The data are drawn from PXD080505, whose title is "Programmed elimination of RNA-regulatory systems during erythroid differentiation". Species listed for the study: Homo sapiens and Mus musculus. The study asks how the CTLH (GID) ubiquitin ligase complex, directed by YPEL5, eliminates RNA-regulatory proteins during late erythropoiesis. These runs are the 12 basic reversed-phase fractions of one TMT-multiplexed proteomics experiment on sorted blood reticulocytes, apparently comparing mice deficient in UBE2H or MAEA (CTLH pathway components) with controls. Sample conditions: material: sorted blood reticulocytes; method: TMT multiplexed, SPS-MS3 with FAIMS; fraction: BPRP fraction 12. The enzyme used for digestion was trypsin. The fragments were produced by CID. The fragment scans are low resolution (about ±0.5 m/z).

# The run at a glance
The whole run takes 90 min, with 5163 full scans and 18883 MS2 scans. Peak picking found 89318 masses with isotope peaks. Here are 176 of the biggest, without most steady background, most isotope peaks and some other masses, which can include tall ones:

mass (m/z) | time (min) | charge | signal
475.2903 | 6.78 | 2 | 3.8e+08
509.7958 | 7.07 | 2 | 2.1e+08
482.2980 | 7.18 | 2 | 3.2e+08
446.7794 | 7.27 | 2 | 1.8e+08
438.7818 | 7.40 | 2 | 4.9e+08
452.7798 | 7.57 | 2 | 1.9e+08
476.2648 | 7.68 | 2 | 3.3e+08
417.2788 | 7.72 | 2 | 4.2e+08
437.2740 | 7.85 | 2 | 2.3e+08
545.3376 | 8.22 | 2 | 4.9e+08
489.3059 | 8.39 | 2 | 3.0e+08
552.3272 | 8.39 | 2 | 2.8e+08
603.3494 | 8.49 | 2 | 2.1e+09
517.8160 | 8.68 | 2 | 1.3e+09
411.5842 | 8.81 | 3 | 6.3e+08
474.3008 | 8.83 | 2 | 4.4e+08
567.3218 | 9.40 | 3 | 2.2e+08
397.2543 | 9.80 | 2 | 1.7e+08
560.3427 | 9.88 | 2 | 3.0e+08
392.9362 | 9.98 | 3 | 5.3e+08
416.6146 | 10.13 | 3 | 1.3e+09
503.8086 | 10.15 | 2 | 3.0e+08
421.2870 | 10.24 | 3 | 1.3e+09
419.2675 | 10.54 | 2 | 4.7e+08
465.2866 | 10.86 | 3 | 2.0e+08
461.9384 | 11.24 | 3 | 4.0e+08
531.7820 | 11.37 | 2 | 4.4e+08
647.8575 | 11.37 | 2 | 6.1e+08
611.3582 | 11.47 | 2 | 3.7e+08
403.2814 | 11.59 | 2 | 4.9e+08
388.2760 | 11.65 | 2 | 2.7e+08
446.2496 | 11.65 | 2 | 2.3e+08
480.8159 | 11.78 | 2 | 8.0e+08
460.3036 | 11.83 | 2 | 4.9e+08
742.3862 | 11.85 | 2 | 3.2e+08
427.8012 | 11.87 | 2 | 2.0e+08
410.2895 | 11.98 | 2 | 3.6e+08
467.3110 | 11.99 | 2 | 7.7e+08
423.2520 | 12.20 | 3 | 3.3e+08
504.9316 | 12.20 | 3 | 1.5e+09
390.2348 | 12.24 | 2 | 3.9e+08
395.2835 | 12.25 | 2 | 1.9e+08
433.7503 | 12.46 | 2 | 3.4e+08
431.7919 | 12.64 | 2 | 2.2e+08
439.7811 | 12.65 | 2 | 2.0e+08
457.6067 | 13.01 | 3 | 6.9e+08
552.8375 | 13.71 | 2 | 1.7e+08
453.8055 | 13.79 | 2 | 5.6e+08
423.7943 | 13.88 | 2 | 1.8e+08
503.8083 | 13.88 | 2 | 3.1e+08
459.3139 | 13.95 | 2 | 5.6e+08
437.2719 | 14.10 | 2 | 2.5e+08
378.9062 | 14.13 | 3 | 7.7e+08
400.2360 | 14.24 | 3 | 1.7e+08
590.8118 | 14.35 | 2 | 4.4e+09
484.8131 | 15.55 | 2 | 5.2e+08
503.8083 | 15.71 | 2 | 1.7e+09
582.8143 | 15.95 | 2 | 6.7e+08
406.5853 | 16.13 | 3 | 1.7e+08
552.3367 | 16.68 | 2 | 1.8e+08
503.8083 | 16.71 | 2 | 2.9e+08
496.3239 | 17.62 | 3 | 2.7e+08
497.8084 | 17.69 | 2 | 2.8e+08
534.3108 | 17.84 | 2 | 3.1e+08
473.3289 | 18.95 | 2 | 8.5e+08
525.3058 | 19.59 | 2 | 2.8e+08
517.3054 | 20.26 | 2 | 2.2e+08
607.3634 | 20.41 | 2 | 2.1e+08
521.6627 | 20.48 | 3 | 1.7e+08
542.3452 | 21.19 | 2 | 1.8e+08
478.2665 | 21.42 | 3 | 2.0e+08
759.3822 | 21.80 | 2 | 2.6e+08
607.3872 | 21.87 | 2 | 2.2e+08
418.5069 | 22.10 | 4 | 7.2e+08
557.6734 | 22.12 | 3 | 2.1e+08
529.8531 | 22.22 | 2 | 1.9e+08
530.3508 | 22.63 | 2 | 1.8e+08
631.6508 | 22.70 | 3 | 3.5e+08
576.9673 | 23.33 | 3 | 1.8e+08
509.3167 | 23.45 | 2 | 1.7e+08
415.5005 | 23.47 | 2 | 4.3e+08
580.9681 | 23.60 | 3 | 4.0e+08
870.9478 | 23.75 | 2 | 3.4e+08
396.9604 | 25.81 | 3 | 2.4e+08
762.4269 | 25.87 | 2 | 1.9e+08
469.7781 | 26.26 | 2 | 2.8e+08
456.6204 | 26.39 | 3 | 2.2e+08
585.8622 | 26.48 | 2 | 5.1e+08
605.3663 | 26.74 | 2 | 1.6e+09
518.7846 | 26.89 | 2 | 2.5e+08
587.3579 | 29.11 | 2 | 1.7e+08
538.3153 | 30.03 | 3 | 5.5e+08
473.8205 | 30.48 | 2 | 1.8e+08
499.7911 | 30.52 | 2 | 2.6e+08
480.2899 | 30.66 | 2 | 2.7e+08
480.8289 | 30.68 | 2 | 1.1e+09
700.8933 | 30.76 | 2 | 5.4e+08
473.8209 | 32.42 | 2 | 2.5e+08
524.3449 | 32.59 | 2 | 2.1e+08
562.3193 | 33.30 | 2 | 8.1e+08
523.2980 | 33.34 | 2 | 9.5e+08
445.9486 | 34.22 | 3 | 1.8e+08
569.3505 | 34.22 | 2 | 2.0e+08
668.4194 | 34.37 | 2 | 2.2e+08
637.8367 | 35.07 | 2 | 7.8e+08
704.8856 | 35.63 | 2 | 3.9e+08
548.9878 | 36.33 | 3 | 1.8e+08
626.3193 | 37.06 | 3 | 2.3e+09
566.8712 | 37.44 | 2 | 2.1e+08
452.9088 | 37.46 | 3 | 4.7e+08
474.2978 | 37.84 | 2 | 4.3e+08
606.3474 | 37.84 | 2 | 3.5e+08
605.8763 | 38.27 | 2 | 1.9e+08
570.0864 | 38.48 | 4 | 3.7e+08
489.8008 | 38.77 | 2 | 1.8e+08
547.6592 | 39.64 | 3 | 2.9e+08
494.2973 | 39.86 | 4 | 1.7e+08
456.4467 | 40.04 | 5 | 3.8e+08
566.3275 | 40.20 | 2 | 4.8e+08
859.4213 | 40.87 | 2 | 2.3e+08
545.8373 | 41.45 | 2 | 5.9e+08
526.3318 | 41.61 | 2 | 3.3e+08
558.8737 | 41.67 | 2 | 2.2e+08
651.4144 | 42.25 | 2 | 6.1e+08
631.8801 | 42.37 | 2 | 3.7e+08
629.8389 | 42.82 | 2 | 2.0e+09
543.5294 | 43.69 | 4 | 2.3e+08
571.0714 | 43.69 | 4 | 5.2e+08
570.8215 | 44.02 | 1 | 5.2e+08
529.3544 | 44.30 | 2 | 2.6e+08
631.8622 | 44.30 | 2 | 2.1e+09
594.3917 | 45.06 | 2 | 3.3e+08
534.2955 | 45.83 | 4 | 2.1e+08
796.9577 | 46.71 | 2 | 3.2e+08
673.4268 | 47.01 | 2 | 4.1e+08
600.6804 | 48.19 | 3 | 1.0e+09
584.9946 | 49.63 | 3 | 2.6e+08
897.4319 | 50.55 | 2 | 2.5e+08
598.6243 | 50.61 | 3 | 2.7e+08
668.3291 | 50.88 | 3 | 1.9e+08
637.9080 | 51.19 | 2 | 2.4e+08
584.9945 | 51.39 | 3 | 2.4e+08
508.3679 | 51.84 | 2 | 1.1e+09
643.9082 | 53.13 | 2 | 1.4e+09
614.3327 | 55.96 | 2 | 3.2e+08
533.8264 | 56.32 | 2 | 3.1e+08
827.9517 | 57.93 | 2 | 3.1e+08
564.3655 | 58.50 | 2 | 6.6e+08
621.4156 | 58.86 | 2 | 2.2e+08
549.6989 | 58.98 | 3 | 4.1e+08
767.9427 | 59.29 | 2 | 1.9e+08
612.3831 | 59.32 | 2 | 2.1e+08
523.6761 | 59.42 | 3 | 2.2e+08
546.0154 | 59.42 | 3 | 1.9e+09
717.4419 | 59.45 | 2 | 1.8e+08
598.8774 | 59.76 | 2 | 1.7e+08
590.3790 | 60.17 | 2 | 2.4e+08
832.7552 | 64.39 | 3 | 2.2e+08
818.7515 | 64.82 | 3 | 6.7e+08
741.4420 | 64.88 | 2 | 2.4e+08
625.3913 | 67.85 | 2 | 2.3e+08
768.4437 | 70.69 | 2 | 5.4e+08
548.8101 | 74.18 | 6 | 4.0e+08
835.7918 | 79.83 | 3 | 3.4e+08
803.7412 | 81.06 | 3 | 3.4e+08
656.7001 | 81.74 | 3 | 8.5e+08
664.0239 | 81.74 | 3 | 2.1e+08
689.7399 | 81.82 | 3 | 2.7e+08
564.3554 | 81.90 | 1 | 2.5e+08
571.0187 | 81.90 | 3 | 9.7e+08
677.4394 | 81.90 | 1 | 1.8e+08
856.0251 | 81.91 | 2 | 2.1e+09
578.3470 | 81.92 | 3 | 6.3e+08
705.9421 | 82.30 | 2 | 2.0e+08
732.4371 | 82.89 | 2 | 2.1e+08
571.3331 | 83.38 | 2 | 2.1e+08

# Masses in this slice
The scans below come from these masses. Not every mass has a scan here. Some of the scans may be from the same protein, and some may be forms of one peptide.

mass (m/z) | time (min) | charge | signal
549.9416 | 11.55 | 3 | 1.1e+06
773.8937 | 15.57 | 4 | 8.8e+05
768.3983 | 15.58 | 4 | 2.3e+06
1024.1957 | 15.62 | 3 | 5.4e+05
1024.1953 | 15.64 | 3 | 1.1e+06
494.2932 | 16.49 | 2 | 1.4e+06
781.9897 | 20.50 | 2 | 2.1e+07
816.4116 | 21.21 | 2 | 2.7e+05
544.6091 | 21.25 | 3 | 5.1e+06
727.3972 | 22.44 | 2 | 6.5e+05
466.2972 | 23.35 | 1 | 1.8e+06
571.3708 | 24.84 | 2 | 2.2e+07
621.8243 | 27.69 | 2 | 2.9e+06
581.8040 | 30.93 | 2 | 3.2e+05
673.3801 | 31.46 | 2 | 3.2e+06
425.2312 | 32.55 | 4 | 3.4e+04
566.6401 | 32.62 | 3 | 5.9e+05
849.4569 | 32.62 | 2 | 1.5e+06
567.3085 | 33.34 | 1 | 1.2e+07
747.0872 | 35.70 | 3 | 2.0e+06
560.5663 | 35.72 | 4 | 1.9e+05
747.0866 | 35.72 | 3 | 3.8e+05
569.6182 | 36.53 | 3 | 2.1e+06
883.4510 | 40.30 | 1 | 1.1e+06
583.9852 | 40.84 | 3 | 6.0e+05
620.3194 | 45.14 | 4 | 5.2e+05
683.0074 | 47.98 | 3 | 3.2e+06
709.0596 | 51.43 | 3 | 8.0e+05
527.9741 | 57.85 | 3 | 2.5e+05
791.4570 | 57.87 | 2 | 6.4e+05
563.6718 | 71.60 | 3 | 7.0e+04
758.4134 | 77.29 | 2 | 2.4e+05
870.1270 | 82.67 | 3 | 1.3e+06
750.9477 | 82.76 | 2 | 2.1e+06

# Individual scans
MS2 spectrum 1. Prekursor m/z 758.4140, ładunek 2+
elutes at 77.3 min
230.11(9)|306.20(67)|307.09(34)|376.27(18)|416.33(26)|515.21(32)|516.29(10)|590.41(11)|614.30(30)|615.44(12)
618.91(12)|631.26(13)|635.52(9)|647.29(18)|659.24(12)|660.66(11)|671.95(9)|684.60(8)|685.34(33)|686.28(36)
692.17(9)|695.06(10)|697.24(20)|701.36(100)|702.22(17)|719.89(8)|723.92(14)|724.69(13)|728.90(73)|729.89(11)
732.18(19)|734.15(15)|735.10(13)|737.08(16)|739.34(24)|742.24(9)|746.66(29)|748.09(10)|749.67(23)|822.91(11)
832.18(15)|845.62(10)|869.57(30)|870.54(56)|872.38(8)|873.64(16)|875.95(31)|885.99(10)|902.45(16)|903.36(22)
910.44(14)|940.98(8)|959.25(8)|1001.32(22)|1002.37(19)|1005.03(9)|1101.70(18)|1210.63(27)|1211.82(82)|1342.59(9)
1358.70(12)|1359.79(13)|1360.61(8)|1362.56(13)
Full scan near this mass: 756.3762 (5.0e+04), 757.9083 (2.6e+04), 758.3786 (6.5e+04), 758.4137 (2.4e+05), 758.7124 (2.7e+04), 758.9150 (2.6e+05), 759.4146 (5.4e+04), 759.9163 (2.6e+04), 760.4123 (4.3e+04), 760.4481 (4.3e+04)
Match: (tmt)-WVVAALPEDMR (0.98)
From: MIA SH3 domain ER export factor 2 (Mia2, H3BJS0)
Ion assignments: 306.20 y2, 416.33 b1 or y7²⁺, 515.21 b2, 516.29 b2 13C, 614.30 b3, 615.44 b3 13C, 647.29 y5, 685.34 b4, 742.24 y6-H2O, 749.67 precursor-H2O²⁺, 869.57 b6, 902.45 y8, 1001.32 y9, 1210.63 b9

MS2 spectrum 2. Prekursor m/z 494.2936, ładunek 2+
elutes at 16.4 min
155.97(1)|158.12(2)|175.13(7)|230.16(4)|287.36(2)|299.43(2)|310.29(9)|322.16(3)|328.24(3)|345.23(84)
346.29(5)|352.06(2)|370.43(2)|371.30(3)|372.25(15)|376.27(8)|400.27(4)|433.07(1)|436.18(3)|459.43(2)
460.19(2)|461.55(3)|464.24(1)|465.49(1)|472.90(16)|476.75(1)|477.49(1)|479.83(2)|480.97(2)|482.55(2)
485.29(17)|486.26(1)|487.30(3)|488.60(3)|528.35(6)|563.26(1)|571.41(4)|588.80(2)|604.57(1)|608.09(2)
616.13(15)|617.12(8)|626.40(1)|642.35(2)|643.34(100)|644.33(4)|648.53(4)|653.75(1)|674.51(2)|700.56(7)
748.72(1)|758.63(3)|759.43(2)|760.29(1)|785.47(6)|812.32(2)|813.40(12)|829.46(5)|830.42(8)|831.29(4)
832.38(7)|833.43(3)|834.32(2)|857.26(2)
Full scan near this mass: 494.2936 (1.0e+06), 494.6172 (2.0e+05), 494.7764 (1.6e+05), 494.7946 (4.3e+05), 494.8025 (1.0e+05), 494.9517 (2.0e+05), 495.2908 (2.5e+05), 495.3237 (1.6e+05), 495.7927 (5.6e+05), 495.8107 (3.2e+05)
Match: (tmt)-GLQDGLR (0.99)
From: Guanine nucleotide-binding protein-like 1 (Gnl1, P36916)
Ion assignments: 175.13 y1, 328.24 y3-NH3, 345.23 y3, 372.25 a2, 400.27 b2, 460.19 y4, 485.29 precursor-H2O²⁺, 528.35 b3, 643.34 b4, 644.33 b4 13C, 785.47 a6, 813.40 b6

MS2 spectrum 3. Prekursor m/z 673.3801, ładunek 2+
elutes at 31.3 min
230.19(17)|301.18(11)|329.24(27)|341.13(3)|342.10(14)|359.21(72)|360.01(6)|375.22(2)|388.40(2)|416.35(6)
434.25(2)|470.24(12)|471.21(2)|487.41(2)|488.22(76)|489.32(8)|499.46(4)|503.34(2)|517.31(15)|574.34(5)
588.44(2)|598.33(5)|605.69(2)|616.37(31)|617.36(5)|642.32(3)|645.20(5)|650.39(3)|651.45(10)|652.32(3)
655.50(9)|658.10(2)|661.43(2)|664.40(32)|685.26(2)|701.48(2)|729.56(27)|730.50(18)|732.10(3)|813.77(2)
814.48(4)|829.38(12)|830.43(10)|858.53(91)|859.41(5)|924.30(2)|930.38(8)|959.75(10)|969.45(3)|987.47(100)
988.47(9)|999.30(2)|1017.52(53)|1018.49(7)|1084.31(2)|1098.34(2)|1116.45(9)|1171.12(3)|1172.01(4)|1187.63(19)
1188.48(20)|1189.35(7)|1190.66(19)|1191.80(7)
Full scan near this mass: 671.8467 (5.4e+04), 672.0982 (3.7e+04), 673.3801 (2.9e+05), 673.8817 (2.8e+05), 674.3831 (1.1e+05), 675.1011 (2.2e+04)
Match: (tmt)-VSTVLEEPSR (0.99)
From: F-box only protein 30 (Fbxo30, Q8BJL1)
Ion assignments: 301.18 a1, 329.24 b1, 341.13 y3-H2O, 342.10 y3-NH3, 359.21 y3, 360.01 y3 13C, 416.35 b2, 470.24 y4-H2O, 488.22 y4, 517.31 b3, 598.33 b4-H2O, 616.37 b4, 664.40 precursor-H2O²⁺, 701.48 a5, 729.56 b5, 829.38 y7, 858.53 b6, 859.41 b6 13C, 930.38 y8, 969.45 b7-H2O, 987.47 b7, 988.47 b7 13C, 1017.52 y9, 1018.49 y9 13C

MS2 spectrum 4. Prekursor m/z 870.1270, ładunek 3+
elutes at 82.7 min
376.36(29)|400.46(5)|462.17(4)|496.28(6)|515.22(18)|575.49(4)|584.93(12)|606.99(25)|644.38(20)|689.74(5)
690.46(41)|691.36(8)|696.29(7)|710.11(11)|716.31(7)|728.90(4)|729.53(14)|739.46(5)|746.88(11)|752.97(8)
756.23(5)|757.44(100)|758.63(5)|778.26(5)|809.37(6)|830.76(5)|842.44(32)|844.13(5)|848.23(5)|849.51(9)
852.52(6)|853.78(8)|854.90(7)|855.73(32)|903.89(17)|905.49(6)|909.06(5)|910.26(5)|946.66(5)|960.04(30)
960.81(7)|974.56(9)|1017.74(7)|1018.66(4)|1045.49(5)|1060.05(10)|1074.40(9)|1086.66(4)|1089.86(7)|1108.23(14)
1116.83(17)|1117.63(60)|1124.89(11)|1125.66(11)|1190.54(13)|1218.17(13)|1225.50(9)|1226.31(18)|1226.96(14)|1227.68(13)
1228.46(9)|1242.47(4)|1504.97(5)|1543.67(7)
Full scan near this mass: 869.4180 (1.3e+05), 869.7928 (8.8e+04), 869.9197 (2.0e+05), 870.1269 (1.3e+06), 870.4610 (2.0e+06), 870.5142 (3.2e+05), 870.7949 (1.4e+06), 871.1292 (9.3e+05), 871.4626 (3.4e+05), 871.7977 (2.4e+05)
Match: (tmt)-MTLDTLSIYETPSMGLLDK(tmt) + a sodium ion in place of a proton (+21.982 Da) (site open) (0.90)
From: Eukaryotic translation initiation factor 3 subunit B (Eif3b, Q8JZQ9)
Ion assignments: 376.36 y1, 462.17 b2, 575.49 b3, 690.46 b4, 691.36 b4 13C, 710.11 b10²⁺, 752.97 y11²⁺, 757.44 y5-NH3, 758.63 y5-NH3 13C, 852.52 b13²⁺, 905.49 y6, 909.06 b14-H2O²⁺, 946.66 b15²⁺, 960.04 y15²⁺, 974.56 y7-H2O or b7-NH3, 1017.74 y16²⁺, 1074.40 y17²⁺, 1086.66 b8-H2O, 1089.86 y8, 1108.23 b18-H2O²⁺, 1124.89 y18²⁺, 1190.54 y9, 1504.97 y11

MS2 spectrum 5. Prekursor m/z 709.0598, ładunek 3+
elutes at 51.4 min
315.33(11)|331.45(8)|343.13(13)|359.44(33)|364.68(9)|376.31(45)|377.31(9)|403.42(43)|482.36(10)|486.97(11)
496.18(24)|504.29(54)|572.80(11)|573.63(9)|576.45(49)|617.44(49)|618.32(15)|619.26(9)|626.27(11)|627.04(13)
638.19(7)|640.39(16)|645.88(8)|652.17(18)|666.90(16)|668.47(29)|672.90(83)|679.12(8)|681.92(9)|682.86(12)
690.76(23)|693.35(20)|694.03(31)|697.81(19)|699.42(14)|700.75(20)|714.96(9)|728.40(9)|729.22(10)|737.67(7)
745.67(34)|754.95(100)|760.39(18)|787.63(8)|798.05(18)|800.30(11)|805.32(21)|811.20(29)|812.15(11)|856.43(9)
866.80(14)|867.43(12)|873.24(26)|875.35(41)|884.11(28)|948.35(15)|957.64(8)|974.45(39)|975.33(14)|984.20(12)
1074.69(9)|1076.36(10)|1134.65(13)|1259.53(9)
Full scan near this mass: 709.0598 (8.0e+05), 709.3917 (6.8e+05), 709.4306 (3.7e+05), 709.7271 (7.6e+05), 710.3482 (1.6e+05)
Match: (tmt)-EPLVHWC(cam)TQQLQK(tmt) (0.99)
From: Activating signal cointegrator 1 (Trip4, Q9QXN3)
Ion assignments: 331.45 a1, 359.44 b1, 376.31 y1, 377.31 y1 13C, 403.42 b5²⁺, 496.18 b6²⁺, 504.29 y2, 576.45 b7²⁺, 617.44 y3, 618.32 y3 13C, 627.04 b8²⁺, 668.47 b4, 681.92 b9-H2O²⁺, 690.76 b9²⁺, 728.40 y4-NH3, 745.67 y4, 754.95 b10²⁺, 787.63 b5-H2O, 805.32 b5, 856.43 y5-NH3, 875.35 b12²⁺, 884.11 y12²⁺, 974.45 y6, 975.33 y6 13C, 1134.65 y7

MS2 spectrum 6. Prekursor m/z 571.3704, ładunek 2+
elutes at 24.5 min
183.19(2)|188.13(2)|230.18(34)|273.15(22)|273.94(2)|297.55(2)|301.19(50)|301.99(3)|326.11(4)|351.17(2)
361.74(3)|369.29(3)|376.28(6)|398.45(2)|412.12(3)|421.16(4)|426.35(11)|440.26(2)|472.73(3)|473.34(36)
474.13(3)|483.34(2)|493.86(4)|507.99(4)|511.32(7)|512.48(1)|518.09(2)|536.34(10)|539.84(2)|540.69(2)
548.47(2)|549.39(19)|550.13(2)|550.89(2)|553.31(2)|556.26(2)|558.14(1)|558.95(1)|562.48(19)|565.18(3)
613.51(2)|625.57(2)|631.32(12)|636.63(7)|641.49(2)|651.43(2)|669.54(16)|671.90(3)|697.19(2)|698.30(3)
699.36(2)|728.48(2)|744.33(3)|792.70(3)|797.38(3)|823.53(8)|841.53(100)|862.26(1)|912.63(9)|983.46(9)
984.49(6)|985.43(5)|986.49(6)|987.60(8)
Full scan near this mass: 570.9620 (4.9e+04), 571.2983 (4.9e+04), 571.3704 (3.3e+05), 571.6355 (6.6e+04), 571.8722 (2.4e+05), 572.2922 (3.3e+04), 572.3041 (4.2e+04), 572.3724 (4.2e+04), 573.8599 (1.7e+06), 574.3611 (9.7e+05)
Match: (tmt)-APLGTPK(tmt) (0.90)
From: Condensin complex subunit 2 (Ncaph, Q8C156)
Ion assignments: 273.15 a1, 301.19 b1, 376.28 y1, 473.34 y2, 483.34 a3, 511.32 b3, 512.48 b3 13C, 562.48 precursor-H2O²⁺, 631.32 y4, 641.49 a5, 669.54 b5, 823.53 y6-H2O, 841.53 y6

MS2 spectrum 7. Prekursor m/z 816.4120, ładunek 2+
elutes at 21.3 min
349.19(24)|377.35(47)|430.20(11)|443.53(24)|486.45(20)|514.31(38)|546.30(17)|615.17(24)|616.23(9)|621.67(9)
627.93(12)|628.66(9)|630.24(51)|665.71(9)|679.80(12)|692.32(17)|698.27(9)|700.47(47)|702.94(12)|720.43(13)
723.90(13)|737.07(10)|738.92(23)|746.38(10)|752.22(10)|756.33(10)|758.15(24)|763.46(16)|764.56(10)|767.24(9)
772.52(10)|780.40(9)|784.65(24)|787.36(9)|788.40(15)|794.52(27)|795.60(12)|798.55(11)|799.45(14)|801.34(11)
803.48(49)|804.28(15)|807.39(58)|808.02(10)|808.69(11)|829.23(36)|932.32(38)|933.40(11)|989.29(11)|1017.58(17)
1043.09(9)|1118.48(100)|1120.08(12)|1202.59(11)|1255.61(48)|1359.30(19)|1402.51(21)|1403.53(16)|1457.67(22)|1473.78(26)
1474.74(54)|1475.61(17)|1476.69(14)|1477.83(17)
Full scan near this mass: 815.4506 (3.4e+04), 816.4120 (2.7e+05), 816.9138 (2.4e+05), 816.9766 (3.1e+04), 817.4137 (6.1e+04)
Match: (tmt)-FHGEEGMGQGVVR (0.99)
From: E3 ubiquitin-protein ligase HACE1 (Hace1, Q3U0D9)
Ion assignments: 349.19 a1, 377.35 b1, 430.20 y4, 486.45 a2, 514.31 b2, 615.17 y6, 616.23 y6 13C, 630.24 b10²⁺, 700.47 b4, 746.38 y7, 801.34 a5, 803.48 y8, 804.28 y8 13C, 807.39 precursor-H2O²⁺, 829.23 b5, 932.32 y9, 933.40 y9 13C, 1017.58 b7, 1118.48 y11, 1202.59 b9, 1255.61 y12, 1457.67 b12

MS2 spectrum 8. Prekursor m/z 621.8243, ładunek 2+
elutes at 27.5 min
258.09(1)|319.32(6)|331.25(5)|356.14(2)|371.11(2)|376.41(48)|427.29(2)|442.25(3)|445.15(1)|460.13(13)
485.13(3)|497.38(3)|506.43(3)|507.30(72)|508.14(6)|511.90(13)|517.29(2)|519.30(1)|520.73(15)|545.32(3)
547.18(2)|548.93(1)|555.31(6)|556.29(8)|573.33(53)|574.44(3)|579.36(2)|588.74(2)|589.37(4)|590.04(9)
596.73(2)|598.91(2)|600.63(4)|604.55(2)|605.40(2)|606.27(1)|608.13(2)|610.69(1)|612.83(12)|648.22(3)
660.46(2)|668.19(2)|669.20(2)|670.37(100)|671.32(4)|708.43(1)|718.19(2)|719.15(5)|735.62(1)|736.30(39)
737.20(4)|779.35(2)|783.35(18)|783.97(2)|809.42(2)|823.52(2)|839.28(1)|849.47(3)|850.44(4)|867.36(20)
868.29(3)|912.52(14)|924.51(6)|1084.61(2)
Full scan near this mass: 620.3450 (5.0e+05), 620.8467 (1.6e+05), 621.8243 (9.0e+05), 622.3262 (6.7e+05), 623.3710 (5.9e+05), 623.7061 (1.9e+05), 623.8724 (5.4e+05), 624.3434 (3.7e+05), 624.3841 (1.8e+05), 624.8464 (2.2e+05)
Match: MAQELYMK(tmt) (0.99)
From: Eukaryotic translation initiation factor 3 subunit B (Eif3b, Q8JZQ9)
Ion assignments: 331.25 b3, 376.41 y1, 442.25 b4-H2O, 460.13 b4, 507.30 y2, 508.14 y2 13C, 511.90 y6-H2O²⁺, 520.73 y6²⁺, 545.32 a5, 555.31 b5-H2O, 573.33 b5, 574.44 b5 13C, 612.83 precursor-H2O²⁺, 670.37 y3, 671.32 y3 13C, 736.30 b6, 737.20 b6 13C, 783.35 y4, 849.47 b7-H2O, 850.44 b7-NH3, 867.36 b7, 868.29 b7 13C, 912.52 y5

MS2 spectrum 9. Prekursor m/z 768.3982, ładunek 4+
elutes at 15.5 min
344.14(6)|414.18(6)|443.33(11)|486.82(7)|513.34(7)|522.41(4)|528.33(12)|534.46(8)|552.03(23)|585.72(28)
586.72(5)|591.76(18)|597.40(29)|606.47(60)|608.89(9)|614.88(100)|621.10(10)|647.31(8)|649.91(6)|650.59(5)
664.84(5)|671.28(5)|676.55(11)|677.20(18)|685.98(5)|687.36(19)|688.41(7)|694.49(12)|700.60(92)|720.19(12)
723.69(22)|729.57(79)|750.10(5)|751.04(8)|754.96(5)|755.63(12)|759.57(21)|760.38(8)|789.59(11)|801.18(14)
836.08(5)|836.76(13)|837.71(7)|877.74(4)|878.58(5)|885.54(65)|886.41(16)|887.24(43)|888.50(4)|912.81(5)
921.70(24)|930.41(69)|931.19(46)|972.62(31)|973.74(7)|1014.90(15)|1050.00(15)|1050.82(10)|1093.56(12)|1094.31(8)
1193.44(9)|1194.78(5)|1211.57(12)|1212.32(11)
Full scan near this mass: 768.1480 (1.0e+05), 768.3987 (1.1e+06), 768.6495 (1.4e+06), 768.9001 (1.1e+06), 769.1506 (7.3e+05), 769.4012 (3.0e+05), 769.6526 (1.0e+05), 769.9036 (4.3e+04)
Match: (tmt)-AK(tmt)PAAQSEEETATSPAASPTPQSAER (0.99)
From: Eukaryotic translation initiation factor 3 subunit B (Eif3b, Q8JZQ9)
Ion assignments: 443.33 y8²⁺, 486.82 y9²⁺, 522.41 y10²⁺, 606.47 y12²⁺, 649.91 y13²⁺, 685.98 b9²⁺, 687.36 y6, 688.41 y6 13C, 700.60 y14²⁺, 755.63 b3, 801.18 b11²⁺, 836.76 b12²⁺, 885.54 y8, 886.41 y8 13C, 887.24 b13²⁺, 921.70 b14-H2O²⁺, 930.41 b14²⁺, 972.62 y9, 973.74 y9 13C, 1014.90 b16²⁺, 1050.00 b17²⁺, 1093.56 b18²⁺, 1211.57 y12

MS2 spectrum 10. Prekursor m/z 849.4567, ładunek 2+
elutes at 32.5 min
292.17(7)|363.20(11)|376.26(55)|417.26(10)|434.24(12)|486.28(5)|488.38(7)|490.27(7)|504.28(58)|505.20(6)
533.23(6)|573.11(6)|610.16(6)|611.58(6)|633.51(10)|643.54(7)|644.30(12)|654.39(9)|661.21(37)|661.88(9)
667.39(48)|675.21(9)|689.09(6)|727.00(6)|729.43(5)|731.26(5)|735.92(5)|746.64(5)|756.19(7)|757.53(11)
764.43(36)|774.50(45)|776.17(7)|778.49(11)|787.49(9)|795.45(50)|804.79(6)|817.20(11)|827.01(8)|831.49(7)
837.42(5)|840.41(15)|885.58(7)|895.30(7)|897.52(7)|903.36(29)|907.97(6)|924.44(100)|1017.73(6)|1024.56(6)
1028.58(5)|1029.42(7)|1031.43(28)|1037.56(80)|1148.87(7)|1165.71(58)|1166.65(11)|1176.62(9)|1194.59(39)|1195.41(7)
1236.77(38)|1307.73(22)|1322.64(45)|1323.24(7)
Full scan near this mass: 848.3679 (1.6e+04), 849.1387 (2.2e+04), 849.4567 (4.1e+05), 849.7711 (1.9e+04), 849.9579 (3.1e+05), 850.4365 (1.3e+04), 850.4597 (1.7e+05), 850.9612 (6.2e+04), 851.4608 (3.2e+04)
Match: VAGYAAQLEQYQK(tmt) (0.99)
From: Alpha-soluble NSF attachment protein (Napa, Q9DB05)
Ion assignments: 363.20 a4, 376.26 y1, 434.24 a5, 486.28 y2-H2O, 504.28 y2, 505.20 y2 13C, 533.23 b6, 644.30 b7-NH3, 654.39 y9²⁺, 661.21 b7, 667.39 y3, 735.92 y10²⁺, 764.43 y11²⁺, 774.50 b8, 778.49 y4-NH3, 795.45 y4, 840.41 precursor-H2O²⁺, 885.58 b9-H2O, 903.36 b9, 924.44 y5, 1031.43 b10, 1037.56 y6, 1165.71 y7, 1166.65 y7 13C, 1176.62 b11-H2O, 1194.59 b11, 1195.41 b11 13C, 1236.77 y8, 1307.73 y9, 1322.64 b12

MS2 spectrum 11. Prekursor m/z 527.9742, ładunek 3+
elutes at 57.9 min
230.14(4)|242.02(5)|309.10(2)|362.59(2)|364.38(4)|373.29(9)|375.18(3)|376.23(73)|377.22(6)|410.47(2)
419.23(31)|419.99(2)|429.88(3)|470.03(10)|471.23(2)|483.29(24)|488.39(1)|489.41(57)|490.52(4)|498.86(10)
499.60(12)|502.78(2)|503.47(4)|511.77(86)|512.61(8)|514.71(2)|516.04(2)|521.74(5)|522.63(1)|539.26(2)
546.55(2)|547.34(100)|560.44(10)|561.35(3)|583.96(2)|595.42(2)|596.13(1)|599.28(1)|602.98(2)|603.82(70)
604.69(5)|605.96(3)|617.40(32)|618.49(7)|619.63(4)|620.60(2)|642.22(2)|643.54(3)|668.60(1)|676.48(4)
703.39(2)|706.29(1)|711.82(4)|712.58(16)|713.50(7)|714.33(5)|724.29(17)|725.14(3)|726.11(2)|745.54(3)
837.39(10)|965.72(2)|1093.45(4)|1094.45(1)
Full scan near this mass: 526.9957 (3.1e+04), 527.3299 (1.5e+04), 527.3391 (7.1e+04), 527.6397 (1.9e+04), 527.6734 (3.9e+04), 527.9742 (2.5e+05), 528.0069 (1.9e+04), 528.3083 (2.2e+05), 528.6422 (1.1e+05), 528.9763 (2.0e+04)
Match: (tmt)-AEMYLQGALK(tmt) (0.99)
From: Trafficking protein particle complex subunit 10 (Trappc10, Q3TLI0)
Ion assignments: 373.29 y5²⁺, 376.23 y1, 377.22 y1 13C, 419.23 b5²⁺, 429.88 y6²⁺, 483.29 b6²⁺, 489.41 y2, 490.52 y2 13C, 511.77 b7²⁺ or y7²⁺, 547.34 b8²⁺, 560.44 y3, 603.82 b9²⁺, 617.40 y4, 618.49 y4 13C, 724.29 b4, 725.14 b4 13C, 745.54 y5, 837.39 b5, 1093.45 b8, 1094.45 b8 13C

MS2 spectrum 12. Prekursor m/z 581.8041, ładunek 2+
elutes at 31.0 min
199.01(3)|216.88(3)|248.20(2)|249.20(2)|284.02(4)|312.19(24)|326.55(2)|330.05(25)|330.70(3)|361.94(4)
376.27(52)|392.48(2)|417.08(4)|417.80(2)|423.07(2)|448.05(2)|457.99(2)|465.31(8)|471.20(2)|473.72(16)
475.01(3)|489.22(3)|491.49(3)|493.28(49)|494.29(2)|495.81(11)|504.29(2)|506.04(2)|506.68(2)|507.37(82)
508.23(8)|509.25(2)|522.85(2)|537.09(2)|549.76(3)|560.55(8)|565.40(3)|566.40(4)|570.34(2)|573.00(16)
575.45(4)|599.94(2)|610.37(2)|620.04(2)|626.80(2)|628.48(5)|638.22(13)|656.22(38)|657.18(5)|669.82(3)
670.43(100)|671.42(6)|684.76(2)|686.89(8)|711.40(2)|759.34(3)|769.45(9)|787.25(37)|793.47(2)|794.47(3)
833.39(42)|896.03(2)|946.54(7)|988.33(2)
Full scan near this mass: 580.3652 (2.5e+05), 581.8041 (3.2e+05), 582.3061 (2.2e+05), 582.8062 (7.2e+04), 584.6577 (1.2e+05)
Match: DTLYYMK(tmt) (0.99)
From: Phosphatidylinositol 4-kinase alpha (Pi4ka, E9Q3L2)
Ion assignments: 199.01 b2-H2O, 312.19 b3-H2O, 330.05 b3, 376.27 y1, 465.31 a4 or y5-NH3²⁺, 473.72 y5²⁺, 489.22 y2-H2O, 493.28 b4, 494.29 b4 13C, 507.37 y2, 508.23 y2 13C, 573.00 precursor-H2O²⁺, 638.22 b5-H2O, 656.22 b5, 657.18 b5 13C, 670.43 y3, 671.42 y3 13C, 759.34 a6, 769.45 b6-H2O, 787.25 b6, 833.39 y4, 946.54 y5

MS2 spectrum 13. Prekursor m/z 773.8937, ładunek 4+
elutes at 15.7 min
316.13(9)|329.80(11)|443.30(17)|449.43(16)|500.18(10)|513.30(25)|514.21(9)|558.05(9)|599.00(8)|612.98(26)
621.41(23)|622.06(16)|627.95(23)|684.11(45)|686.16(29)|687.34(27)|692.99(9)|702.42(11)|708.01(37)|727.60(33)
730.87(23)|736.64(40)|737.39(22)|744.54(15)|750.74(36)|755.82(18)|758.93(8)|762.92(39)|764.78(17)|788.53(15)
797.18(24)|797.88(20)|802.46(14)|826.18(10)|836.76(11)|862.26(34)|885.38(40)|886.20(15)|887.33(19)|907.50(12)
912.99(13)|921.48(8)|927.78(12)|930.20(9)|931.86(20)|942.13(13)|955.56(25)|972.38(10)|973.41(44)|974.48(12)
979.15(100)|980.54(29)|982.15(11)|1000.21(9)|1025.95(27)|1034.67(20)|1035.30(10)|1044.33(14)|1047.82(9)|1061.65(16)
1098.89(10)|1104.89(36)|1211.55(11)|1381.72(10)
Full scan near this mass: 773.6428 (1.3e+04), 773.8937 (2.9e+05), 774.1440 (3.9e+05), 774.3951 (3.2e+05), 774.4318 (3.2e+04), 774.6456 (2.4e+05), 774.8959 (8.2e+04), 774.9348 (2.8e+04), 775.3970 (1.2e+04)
Match: unknown

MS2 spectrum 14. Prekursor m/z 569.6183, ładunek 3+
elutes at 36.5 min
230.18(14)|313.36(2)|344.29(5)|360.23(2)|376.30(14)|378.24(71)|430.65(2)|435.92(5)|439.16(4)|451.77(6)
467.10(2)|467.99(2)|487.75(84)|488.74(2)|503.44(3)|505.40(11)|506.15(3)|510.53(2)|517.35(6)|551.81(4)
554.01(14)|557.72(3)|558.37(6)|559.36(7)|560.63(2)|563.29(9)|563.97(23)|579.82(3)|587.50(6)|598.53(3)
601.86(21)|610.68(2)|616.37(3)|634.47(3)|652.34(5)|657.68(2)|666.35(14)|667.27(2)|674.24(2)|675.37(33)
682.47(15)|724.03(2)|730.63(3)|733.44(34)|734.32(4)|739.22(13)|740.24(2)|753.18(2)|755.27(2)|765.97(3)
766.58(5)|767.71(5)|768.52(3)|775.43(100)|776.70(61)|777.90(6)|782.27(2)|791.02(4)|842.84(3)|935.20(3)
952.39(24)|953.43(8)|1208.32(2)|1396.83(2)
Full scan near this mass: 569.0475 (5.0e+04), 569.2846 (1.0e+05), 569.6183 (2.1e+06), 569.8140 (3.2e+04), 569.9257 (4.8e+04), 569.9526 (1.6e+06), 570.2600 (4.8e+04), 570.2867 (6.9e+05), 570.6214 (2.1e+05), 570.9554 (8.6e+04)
Match: none found

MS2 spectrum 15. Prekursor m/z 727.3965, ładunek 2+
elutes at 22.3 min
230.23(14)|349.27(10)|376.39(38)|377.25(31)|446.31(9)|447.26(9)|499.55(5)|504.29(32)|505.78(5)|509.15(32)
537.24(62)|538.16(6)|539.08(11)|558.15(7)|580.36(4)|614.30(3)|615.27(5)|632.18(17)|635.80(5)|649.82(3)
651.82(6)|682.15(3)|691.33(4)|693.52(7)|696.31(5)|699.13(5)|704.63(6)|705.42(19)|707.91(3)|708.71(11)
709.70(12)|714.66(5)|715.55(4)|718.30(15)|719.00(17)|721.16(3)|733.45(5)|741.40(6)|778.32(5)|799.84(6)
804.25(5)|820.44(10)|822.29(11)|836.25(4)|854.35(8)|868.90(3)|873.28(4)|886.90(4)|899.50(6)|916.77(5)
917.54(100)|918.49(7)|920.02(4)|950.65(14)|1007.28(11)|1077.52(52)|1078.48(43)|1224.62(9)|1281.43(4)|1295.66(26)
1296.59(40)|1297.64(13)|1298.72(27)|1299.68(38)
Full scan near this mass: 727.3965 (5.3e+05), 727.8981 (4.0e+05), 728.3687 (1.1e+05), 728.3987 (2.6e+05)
Match: (tmt)-FC(cam)PSTQGAK(tmt) (0.99)
From: F-box only protein 30 (Fbxo30, Q8BJL1)
Ion assignments: 349.27 a1, 376.39 y1, 447.26 y2, 504.29 y3, 509.15 a2, 537.24 b2, 538.16 b2 13C, 615.27 y4-NH3, 632.18 y4, 718.30 precursor-H2O²⁺, 733.45 y5, 820.44 y6, 822.29 b5, 899.50 y7-H2O, 917.54 y7, 918.49 y7 13C, 1077.52 y8

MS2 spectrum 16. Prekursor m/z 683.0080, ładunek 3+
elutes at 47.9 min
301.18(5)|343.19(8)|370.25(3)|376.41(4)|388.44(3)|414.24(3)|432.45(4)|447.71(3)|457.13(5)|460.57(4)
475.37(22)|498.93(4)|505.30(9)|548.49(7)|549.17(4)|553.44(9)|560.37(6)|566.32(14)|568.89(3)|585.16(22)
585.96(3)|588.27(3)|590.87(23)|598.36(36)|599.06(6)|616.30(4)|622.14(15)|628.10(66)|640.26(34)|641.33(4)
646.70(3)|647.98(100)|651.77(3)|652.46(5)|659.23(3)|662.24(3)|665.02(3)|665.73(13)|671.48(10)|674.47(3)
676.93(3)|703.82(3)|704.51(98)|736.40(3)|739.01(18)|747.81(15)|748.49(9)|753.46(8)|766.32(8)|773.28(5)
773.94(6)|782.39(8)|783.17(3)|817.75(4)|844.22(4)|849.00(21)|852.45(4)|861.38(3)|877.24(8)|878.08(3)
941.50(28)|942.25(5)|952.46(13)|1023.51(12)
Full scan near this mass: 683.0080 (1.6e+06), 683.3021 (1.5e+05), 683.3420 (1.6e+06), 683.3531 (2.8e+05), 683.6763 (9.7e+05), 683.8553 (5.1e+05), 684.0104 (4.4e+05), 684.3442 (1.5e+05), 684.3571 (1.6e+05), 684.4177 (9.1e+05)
Match: (tmt)-GHSHFVSDVVISSDGQF (0.99)
From: Small ribosomal subunit protein RACK1 (Rack1, P68040)
Ion assignments: 553.44 y5, 598.36 b9²⁺, 628.10 b16³⁺, 640.26 y6, 641.33 y6 13C, 647.98 b10²⁺, 704.51 b11²⁺, 736.40 y7-NH3, 739.01 b12-H2O²⁺, 747.81 b12²⁺, 753.46 y7, 782.39 b13-H2O²⁺, 849.00 b14²⁺, 852.45 y8, 941.50 b16²⁺

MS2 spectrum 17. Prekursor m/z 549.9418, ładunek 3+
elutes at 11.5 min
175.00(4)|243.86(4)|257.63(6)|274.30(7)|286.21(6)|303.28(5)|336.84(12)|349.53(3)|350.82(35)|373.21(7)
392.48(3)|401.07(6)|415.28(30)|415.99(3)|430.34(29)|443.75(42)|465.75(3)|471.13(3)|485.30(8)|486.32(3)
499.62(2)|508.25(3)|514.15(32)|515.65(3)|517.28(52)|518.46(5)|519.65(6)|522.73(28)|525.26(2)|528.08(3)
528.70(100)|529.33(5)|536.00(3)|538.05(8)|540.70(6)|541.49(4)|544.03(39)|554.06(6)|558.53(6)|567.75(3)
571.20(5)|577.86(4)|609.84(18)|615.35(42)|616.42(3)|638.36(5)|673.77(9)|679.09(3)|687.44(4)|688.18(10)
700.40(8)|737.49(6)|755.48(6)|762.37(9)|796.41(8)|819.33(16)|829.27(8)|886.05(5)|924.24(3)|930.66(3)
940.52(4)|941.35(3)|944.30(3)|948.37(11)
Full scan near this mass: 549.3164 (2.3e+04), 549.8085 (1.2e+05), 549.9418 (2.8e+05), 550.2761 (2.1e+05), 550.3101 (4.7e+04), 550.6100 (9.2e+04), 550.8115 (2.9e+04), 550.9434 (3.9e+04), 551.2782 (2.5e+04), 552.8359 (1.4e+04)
Against scan 7, the neutral mass is about 15.99 Da heavier. Recurring here: that scan's b2, b4, b5, y4 and y6. Moved by the same mass, divided by the ion's charge: scan 7's b10²⁺ to 638.36, y7 to 762.37, y8 to 819.33, y9 to 948.37.
Match: (tmt)-FHGEEGM(ox)GQGVVR (0.99)
From: E3 ubiquitin-protein ligase HACE1 (Hace1, Q3U0D9)
Ion assignments: 175.00 y1, 274.30 y2, 350.82 b4²⁺, 373.21 y3, 415.28 b5²⁺, 430.34 y4, 443.75 b6²⁺, 514.15 b2, 517.28 b7²⁺, 544.03 precursor-H2O³⁺, 567.75 y11²⁺, 571.20 b3, 609.84 b9²⁺, 615.35 y6, 616.42 y6 13C, 638.36 b10²⁺, 688.18 b11²⁺, 700.40 b4, 737.49 b12²⁺, 762.37 y7, 819.33 y8, 829.27 b5, 948.37 y9

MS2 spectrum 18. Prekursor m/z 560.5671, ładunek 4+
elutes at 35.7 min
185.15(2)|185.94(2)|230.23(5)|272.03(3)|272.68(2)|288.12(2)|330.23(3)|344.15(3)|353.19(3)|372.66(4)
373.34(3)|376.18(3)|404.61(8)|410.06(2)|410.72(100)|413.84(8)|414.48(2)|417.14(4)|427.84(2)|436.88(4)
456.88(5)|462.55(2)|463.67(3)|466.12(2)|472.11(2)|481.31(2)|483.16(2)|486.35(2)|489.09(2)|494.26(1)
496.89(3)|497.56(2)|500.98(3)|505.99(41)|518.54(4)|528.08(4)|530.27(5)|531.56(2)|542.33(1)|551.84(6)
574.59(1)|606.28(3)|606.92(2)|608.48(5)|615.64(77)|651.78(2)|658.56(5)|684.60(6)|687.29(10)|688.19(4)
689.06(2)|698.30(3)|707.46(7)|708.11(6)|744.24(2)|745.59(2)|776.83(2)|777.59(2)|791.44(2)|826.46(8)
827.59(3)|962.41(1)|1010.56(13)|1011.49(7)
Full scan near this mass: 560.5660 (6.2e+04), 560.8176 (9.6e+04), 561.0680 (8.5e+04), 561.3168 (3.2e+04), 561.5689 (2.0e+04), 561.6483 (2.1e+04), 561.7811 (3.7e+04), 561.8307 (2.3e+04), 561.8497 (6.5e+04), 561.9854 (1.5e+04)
Match: (tmt)-AEAGEGQK(tmt)PSPAQLELR (0.99)
From: Pyridoxal kinase (Pdxk, Q8K183)
Ion assignments: 288.12 y2, 413.84 y7²⁺, 417.14 y3, 505.99 y9²⁺, 530.27 y4, 615.64 b8²⁺, 684.60 y10²⁺, 687.29 b5, 688.19 b5 13C, 707.46 b10²⁺, 791.44 b12²⁺, 826.46 y7, 827.59 y7 13C, 1010.56 y9, 1011.49 y9 13C

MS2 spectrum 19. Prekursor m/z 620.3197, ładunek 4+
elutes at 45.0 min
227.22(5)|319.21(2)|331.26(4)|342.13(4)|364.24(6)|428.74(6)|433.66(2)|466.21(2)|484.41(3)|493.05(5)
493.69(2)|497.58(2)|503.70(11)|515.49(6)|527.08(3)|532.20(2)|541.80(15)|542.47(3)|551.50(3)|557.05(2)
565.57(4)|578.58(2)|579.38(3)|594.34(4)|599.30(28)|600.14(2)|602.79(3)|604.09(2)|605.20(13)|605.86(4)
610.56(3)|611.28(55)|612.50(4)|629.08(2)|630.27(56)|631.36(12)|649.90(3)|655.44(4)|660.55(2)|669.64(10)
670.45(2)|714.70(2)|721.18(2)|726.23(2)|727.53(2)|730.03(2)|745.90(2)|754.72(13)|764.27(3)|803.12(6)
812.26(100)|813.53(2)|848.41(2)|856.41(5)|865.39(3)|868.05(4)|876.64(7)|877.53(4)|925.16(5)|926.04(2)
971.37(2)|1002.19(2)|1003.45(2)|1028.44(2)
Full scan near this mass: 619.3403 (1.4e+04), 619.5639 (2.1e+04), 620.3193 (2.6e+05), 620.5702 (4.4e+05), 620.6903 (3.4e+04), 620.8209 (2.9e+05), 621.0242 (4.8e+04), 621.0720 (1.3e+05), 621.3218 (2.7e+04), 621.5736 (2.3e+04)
Match: (tmt)-TPSDPENGLVHVHTGIEFGSR (0.99)
From: Complement component receptor 1-like protein (Cr1l, Q64735) (or a close relative)
Ion assignments: 331.26 b1, 503.70 y14³⁺, 515.49 b3, 541.80 y15³⁺, 630.27 b4, 631.36 b4 13C, 669.64 y12²⁺, 727.53 b5, 754.72 y14²⁺, 812.26 y15²⁺, 856.41 b6, 876.64 y16²⁺, 925.16 y17²⁺, 1003.45 y9

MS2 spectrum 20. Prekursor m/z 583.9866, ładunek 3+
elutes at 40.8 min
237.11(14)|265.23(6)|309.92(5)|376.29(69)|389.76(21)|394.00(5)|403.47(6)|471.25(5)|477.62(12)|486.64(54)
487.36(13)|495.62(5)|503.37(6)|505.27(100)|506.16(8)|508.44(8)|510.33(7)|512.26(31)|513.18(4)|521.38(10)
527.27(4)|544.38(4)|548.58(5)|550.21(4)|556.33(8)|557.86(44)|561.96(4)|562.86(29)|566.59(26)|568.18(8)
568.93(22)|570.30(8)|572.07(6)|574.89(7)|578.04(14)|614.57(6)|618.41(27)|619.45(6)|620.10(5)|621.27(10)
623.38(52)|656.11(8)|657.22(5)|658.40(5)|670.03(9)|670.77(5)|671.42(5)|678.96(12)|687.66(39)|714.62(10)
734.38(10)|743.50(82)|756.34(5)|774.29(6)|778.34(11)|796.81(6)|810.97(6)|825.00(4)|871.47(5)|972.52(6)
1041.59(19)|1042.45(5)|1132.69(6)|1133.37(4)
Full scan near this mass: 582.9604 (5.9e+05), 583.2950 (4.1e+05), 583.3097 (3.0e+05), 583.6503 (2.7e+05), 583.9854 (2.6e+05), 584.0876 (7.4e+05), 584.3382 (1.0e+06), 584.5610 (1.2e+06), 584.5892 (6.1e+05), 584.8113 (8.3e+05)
Match: (tmt)-QLVADDTC(cam)LEK(tmt) (0.99)
From: Integrator complex assembly factor BRAT1 (Brat1, Q8C3R1)
Ion assignments: 376.29 y1, 389.76 y4²⁺, 471.25 b2, 486.64 b7²⁺, 505.27 y2, 506.16 y2 13C, 557.86 b8-H2O²⁺, 566.59 b8²⁺, 570.30 b3, 578.04 precursor-H2O³⁺, 618.41 y3, 619.45 y3 13C, 623.38 b9²⁺, 678.96 b10-H2O²⁺, 687.66 b10²⁺, 756.34 b5, 778.34 y4, 871.47 b6, 972.52 b7, 1132.69 b8

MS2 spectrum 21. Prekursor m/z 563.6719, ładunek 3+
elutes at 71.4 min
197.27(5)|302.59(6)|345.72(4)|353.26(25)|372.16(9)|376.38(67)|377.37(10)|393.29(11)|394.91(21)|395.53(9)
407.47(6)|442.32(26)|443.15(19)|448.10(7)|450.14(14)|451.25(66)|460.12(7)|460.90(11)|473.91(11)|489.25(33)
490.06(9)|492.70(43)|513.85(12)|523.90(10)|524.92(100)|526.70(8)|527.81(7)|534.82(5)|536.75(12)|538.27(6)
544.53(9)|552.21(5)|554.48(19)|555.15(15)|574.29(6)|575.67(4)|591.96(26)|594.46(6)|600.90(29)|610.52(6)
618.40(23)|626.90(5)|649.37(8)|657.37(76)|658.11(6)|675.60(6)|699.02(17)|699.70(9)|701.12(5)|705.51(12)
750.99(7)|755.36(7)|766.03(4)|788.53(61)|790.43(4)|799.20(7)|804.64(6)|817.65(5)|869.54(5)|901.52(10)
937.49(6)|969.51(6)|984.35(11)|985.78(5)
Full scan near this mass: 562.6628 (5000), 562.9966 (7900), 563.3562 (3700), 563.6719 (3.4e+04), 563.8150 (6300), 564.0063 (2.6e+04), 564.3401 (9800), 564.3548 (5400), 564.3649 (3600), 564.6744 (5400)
Match: (tmt)-ALTC(cam)IPVSELK(tmt) (0.99)
From: Peptide-N(4)-(N-acetyl-beta-glucosaminyl)asparagine amidase (Ngly1, Q9JI78)
Ion assignments: 353.26 y4²⁺, 376.38 y1, 377.37 y1 13C, 394.91 b5²⁺, 442.32 y6-H2O²⁺, 451.25 y6²⁺, 489.25 y2, 490.06 y2 13C, 492.70 b7²⁺, 536.75 b8²⁺, 591.96 b9-H2O²⁺, 600.90 b9²⁺, 618.40 y3, 657.37 b10²⁺, 675.60 b4, 705.51 y4, 788.53 b5, 804.64 y5, 901.52 y6

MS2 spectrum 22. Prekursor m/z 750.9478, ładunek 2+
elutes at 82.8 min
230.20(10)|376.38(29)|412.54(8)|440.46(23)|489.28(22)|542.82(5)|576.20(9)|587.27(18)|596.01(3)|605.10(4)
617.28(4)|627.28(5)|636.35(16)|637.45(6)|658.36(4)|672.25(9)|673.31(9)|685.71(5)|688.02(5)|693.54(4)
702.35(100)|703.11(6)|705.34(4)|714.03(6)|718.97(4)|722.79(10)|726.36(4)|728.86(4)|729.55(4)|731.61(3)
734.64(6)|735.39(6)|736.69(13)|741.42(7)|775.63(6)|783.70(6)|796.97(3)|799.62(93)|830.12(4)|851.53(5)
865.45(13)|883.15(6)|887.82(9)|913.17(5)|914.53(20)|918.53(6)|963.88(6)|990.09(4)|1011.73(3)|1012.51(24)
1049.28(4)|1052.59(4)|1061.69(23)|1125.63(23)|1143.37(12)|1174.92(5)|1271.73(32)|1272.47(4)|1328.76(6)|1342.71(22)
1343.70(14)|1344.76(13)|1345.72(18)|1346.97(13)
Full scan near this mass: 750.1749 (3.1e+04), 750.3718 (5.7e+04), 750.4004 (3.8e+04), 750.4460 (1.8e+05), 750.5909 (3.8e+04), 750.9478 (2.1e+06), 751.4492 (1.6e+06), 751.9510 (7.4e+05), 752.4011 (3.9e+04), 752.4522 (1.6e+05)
Match: (tmt)-PLFDYFIK(tmt) (0.98)
From: Isoleucine--tRNA ligase, cytoplasmic (Iars1, Q8BU30)
Ion assignments: 376.38 y1, 412.54 a2, 440.46 b2, 489.28 y2, 587.27 b3, 636.35 y3, 637.45 y3 13C, 702.35 b4, 799.62 y4, 865.45 b5, 914.53 y5, 1012.51 b6, 1061.69 y6, 1125.63 b7

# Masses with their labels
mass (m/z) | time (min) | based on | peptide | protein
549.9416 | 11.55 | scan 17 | (tmt)-FHGEEGM(ox)GQGVVR | Hace1
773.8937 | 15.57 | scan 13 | unknown | -
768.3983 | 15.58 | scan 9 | (tmt)-AK(tmt)PAAQSEEETATSPAASPTPQSAER | Eif3b
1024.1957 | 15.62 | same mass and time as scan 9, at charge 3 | (tmt)-AK(tmt)PAAQSEEETATSPAASPTPQSAER | Eif3b
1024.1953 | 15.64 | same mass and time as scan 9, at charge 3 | (tmt)-AK(tmt)PAAQSEEETATSPAASPTPQSAER | Eif3b
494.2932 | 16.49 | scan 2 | (tmt)-GLQDGLR | Gnl1
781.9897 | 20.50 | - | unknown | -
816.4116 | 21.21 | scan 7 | (tmt)-FHGEEGMGQGVVR | Hace1
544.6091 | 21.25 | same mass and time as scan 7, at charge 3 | (tmt)-FHGEEGMGQGVVR | Hace1
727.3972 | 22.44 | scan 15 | (tmt)-FC(cam)PSTQGAK(tmt) | Fbxo30
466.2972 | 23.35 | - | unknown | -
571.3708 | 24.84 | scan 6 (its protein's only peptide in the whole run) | (tmt)-APLGTPK(tmt) | Ncaph (rests on one peptide)
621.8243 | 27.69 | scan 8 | MAQELYMK(tmt) | Eif3b
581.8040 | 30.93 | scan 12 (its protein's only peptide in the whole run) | DTLYYMK(tmt) | Pi4ka (rests on one peptide)
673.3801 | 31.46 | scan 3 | (tmt)-VSTVLEEPSR | Fbxo30
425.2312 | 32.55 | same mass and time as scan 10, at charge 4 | VAGYAAQLEQYQK(tmt) | Napa
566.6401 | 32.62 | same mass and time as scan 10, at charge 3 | VAGYAAQLEQYQK(tmt) | Napa
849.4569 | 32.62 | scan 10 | VAGYAAQLEQYQK(tmt) | Napa
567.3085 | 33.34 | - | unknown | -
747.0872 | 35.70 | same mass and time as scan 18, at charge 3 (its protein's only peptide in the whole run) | (tmt)-AEAGEGQK(tmt)PSPAQLELR | Pdxk (rests on one peptide)
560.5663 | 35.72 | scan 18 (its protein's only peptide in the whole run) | (tmt)-AEAGEGQK(tmt)PSPAQLELR | Pdxk (rests on one peptide)
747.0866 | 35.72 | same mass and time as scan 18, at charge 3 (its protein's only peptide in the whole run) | (tmt)-AEAGEGQK(tmt)PSPAQLELR | Pdxk (rests on one peptide)
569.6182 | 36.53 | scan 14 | unknown | -
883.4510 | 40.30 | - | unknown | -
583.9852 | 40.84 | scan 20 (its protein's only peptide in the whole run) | (tmt)-QLVADDTC(cam)LEK(tmt) | Brat1 (rests on one peptide)
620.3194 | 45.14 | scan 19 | (tmt)-TPSDPENGLVHVHTGIEFGSR | Cr1l (or a close relative)
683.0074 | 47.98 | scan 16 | (tmt)-GHSHFVSDVVISSDGQF | Rack1
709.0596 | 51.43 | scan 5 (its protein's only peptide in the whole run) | (tmt)-EPLVHWC(cam)TQQLQK(tmt) | Trip4 (rests on one peptide)
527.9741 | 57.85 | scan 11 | (tmt)-AEMYLQGALK(tmt) | Trappc10
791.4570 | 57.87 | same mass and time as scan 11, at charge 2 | (tmt)-AEMYLQGALK(tmt) | Trappc10
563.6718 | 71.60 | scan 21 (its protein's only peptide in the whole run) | (tmt)-ALTC(cam)IPVSELK(tmt) | Ngly1 (rests on one peptide)
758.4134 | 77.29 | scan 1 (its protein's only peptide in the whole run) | (tmt)-WVVAALPEDMR | Mia2 (rests on one peptide)
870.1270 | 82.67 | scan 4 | (tmt)-MTLDTLSIYETPSMGLLDK(tmt) + a sodium ion in place of a proton (+21.982 Da) (site open) | Eif3b
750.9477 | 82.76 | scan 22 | (tmt)-PLFDYFIK(tmt) | Iars1

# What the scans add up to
- Scans 3 and 15: 2 peptides of F-box only protein 30 (Fbxo30, Q8BJL1). These scans cover residues 570-578 and 594-603 of its 746 residues.
- Scans 4, 8 and 9: 3 peptides of Eukaryotic translation initiation factor 3 subunit B (Eif3b, Q8JZQ9). These scans cover residues 62-87, 430-448 and 752-759 of its 803 residues.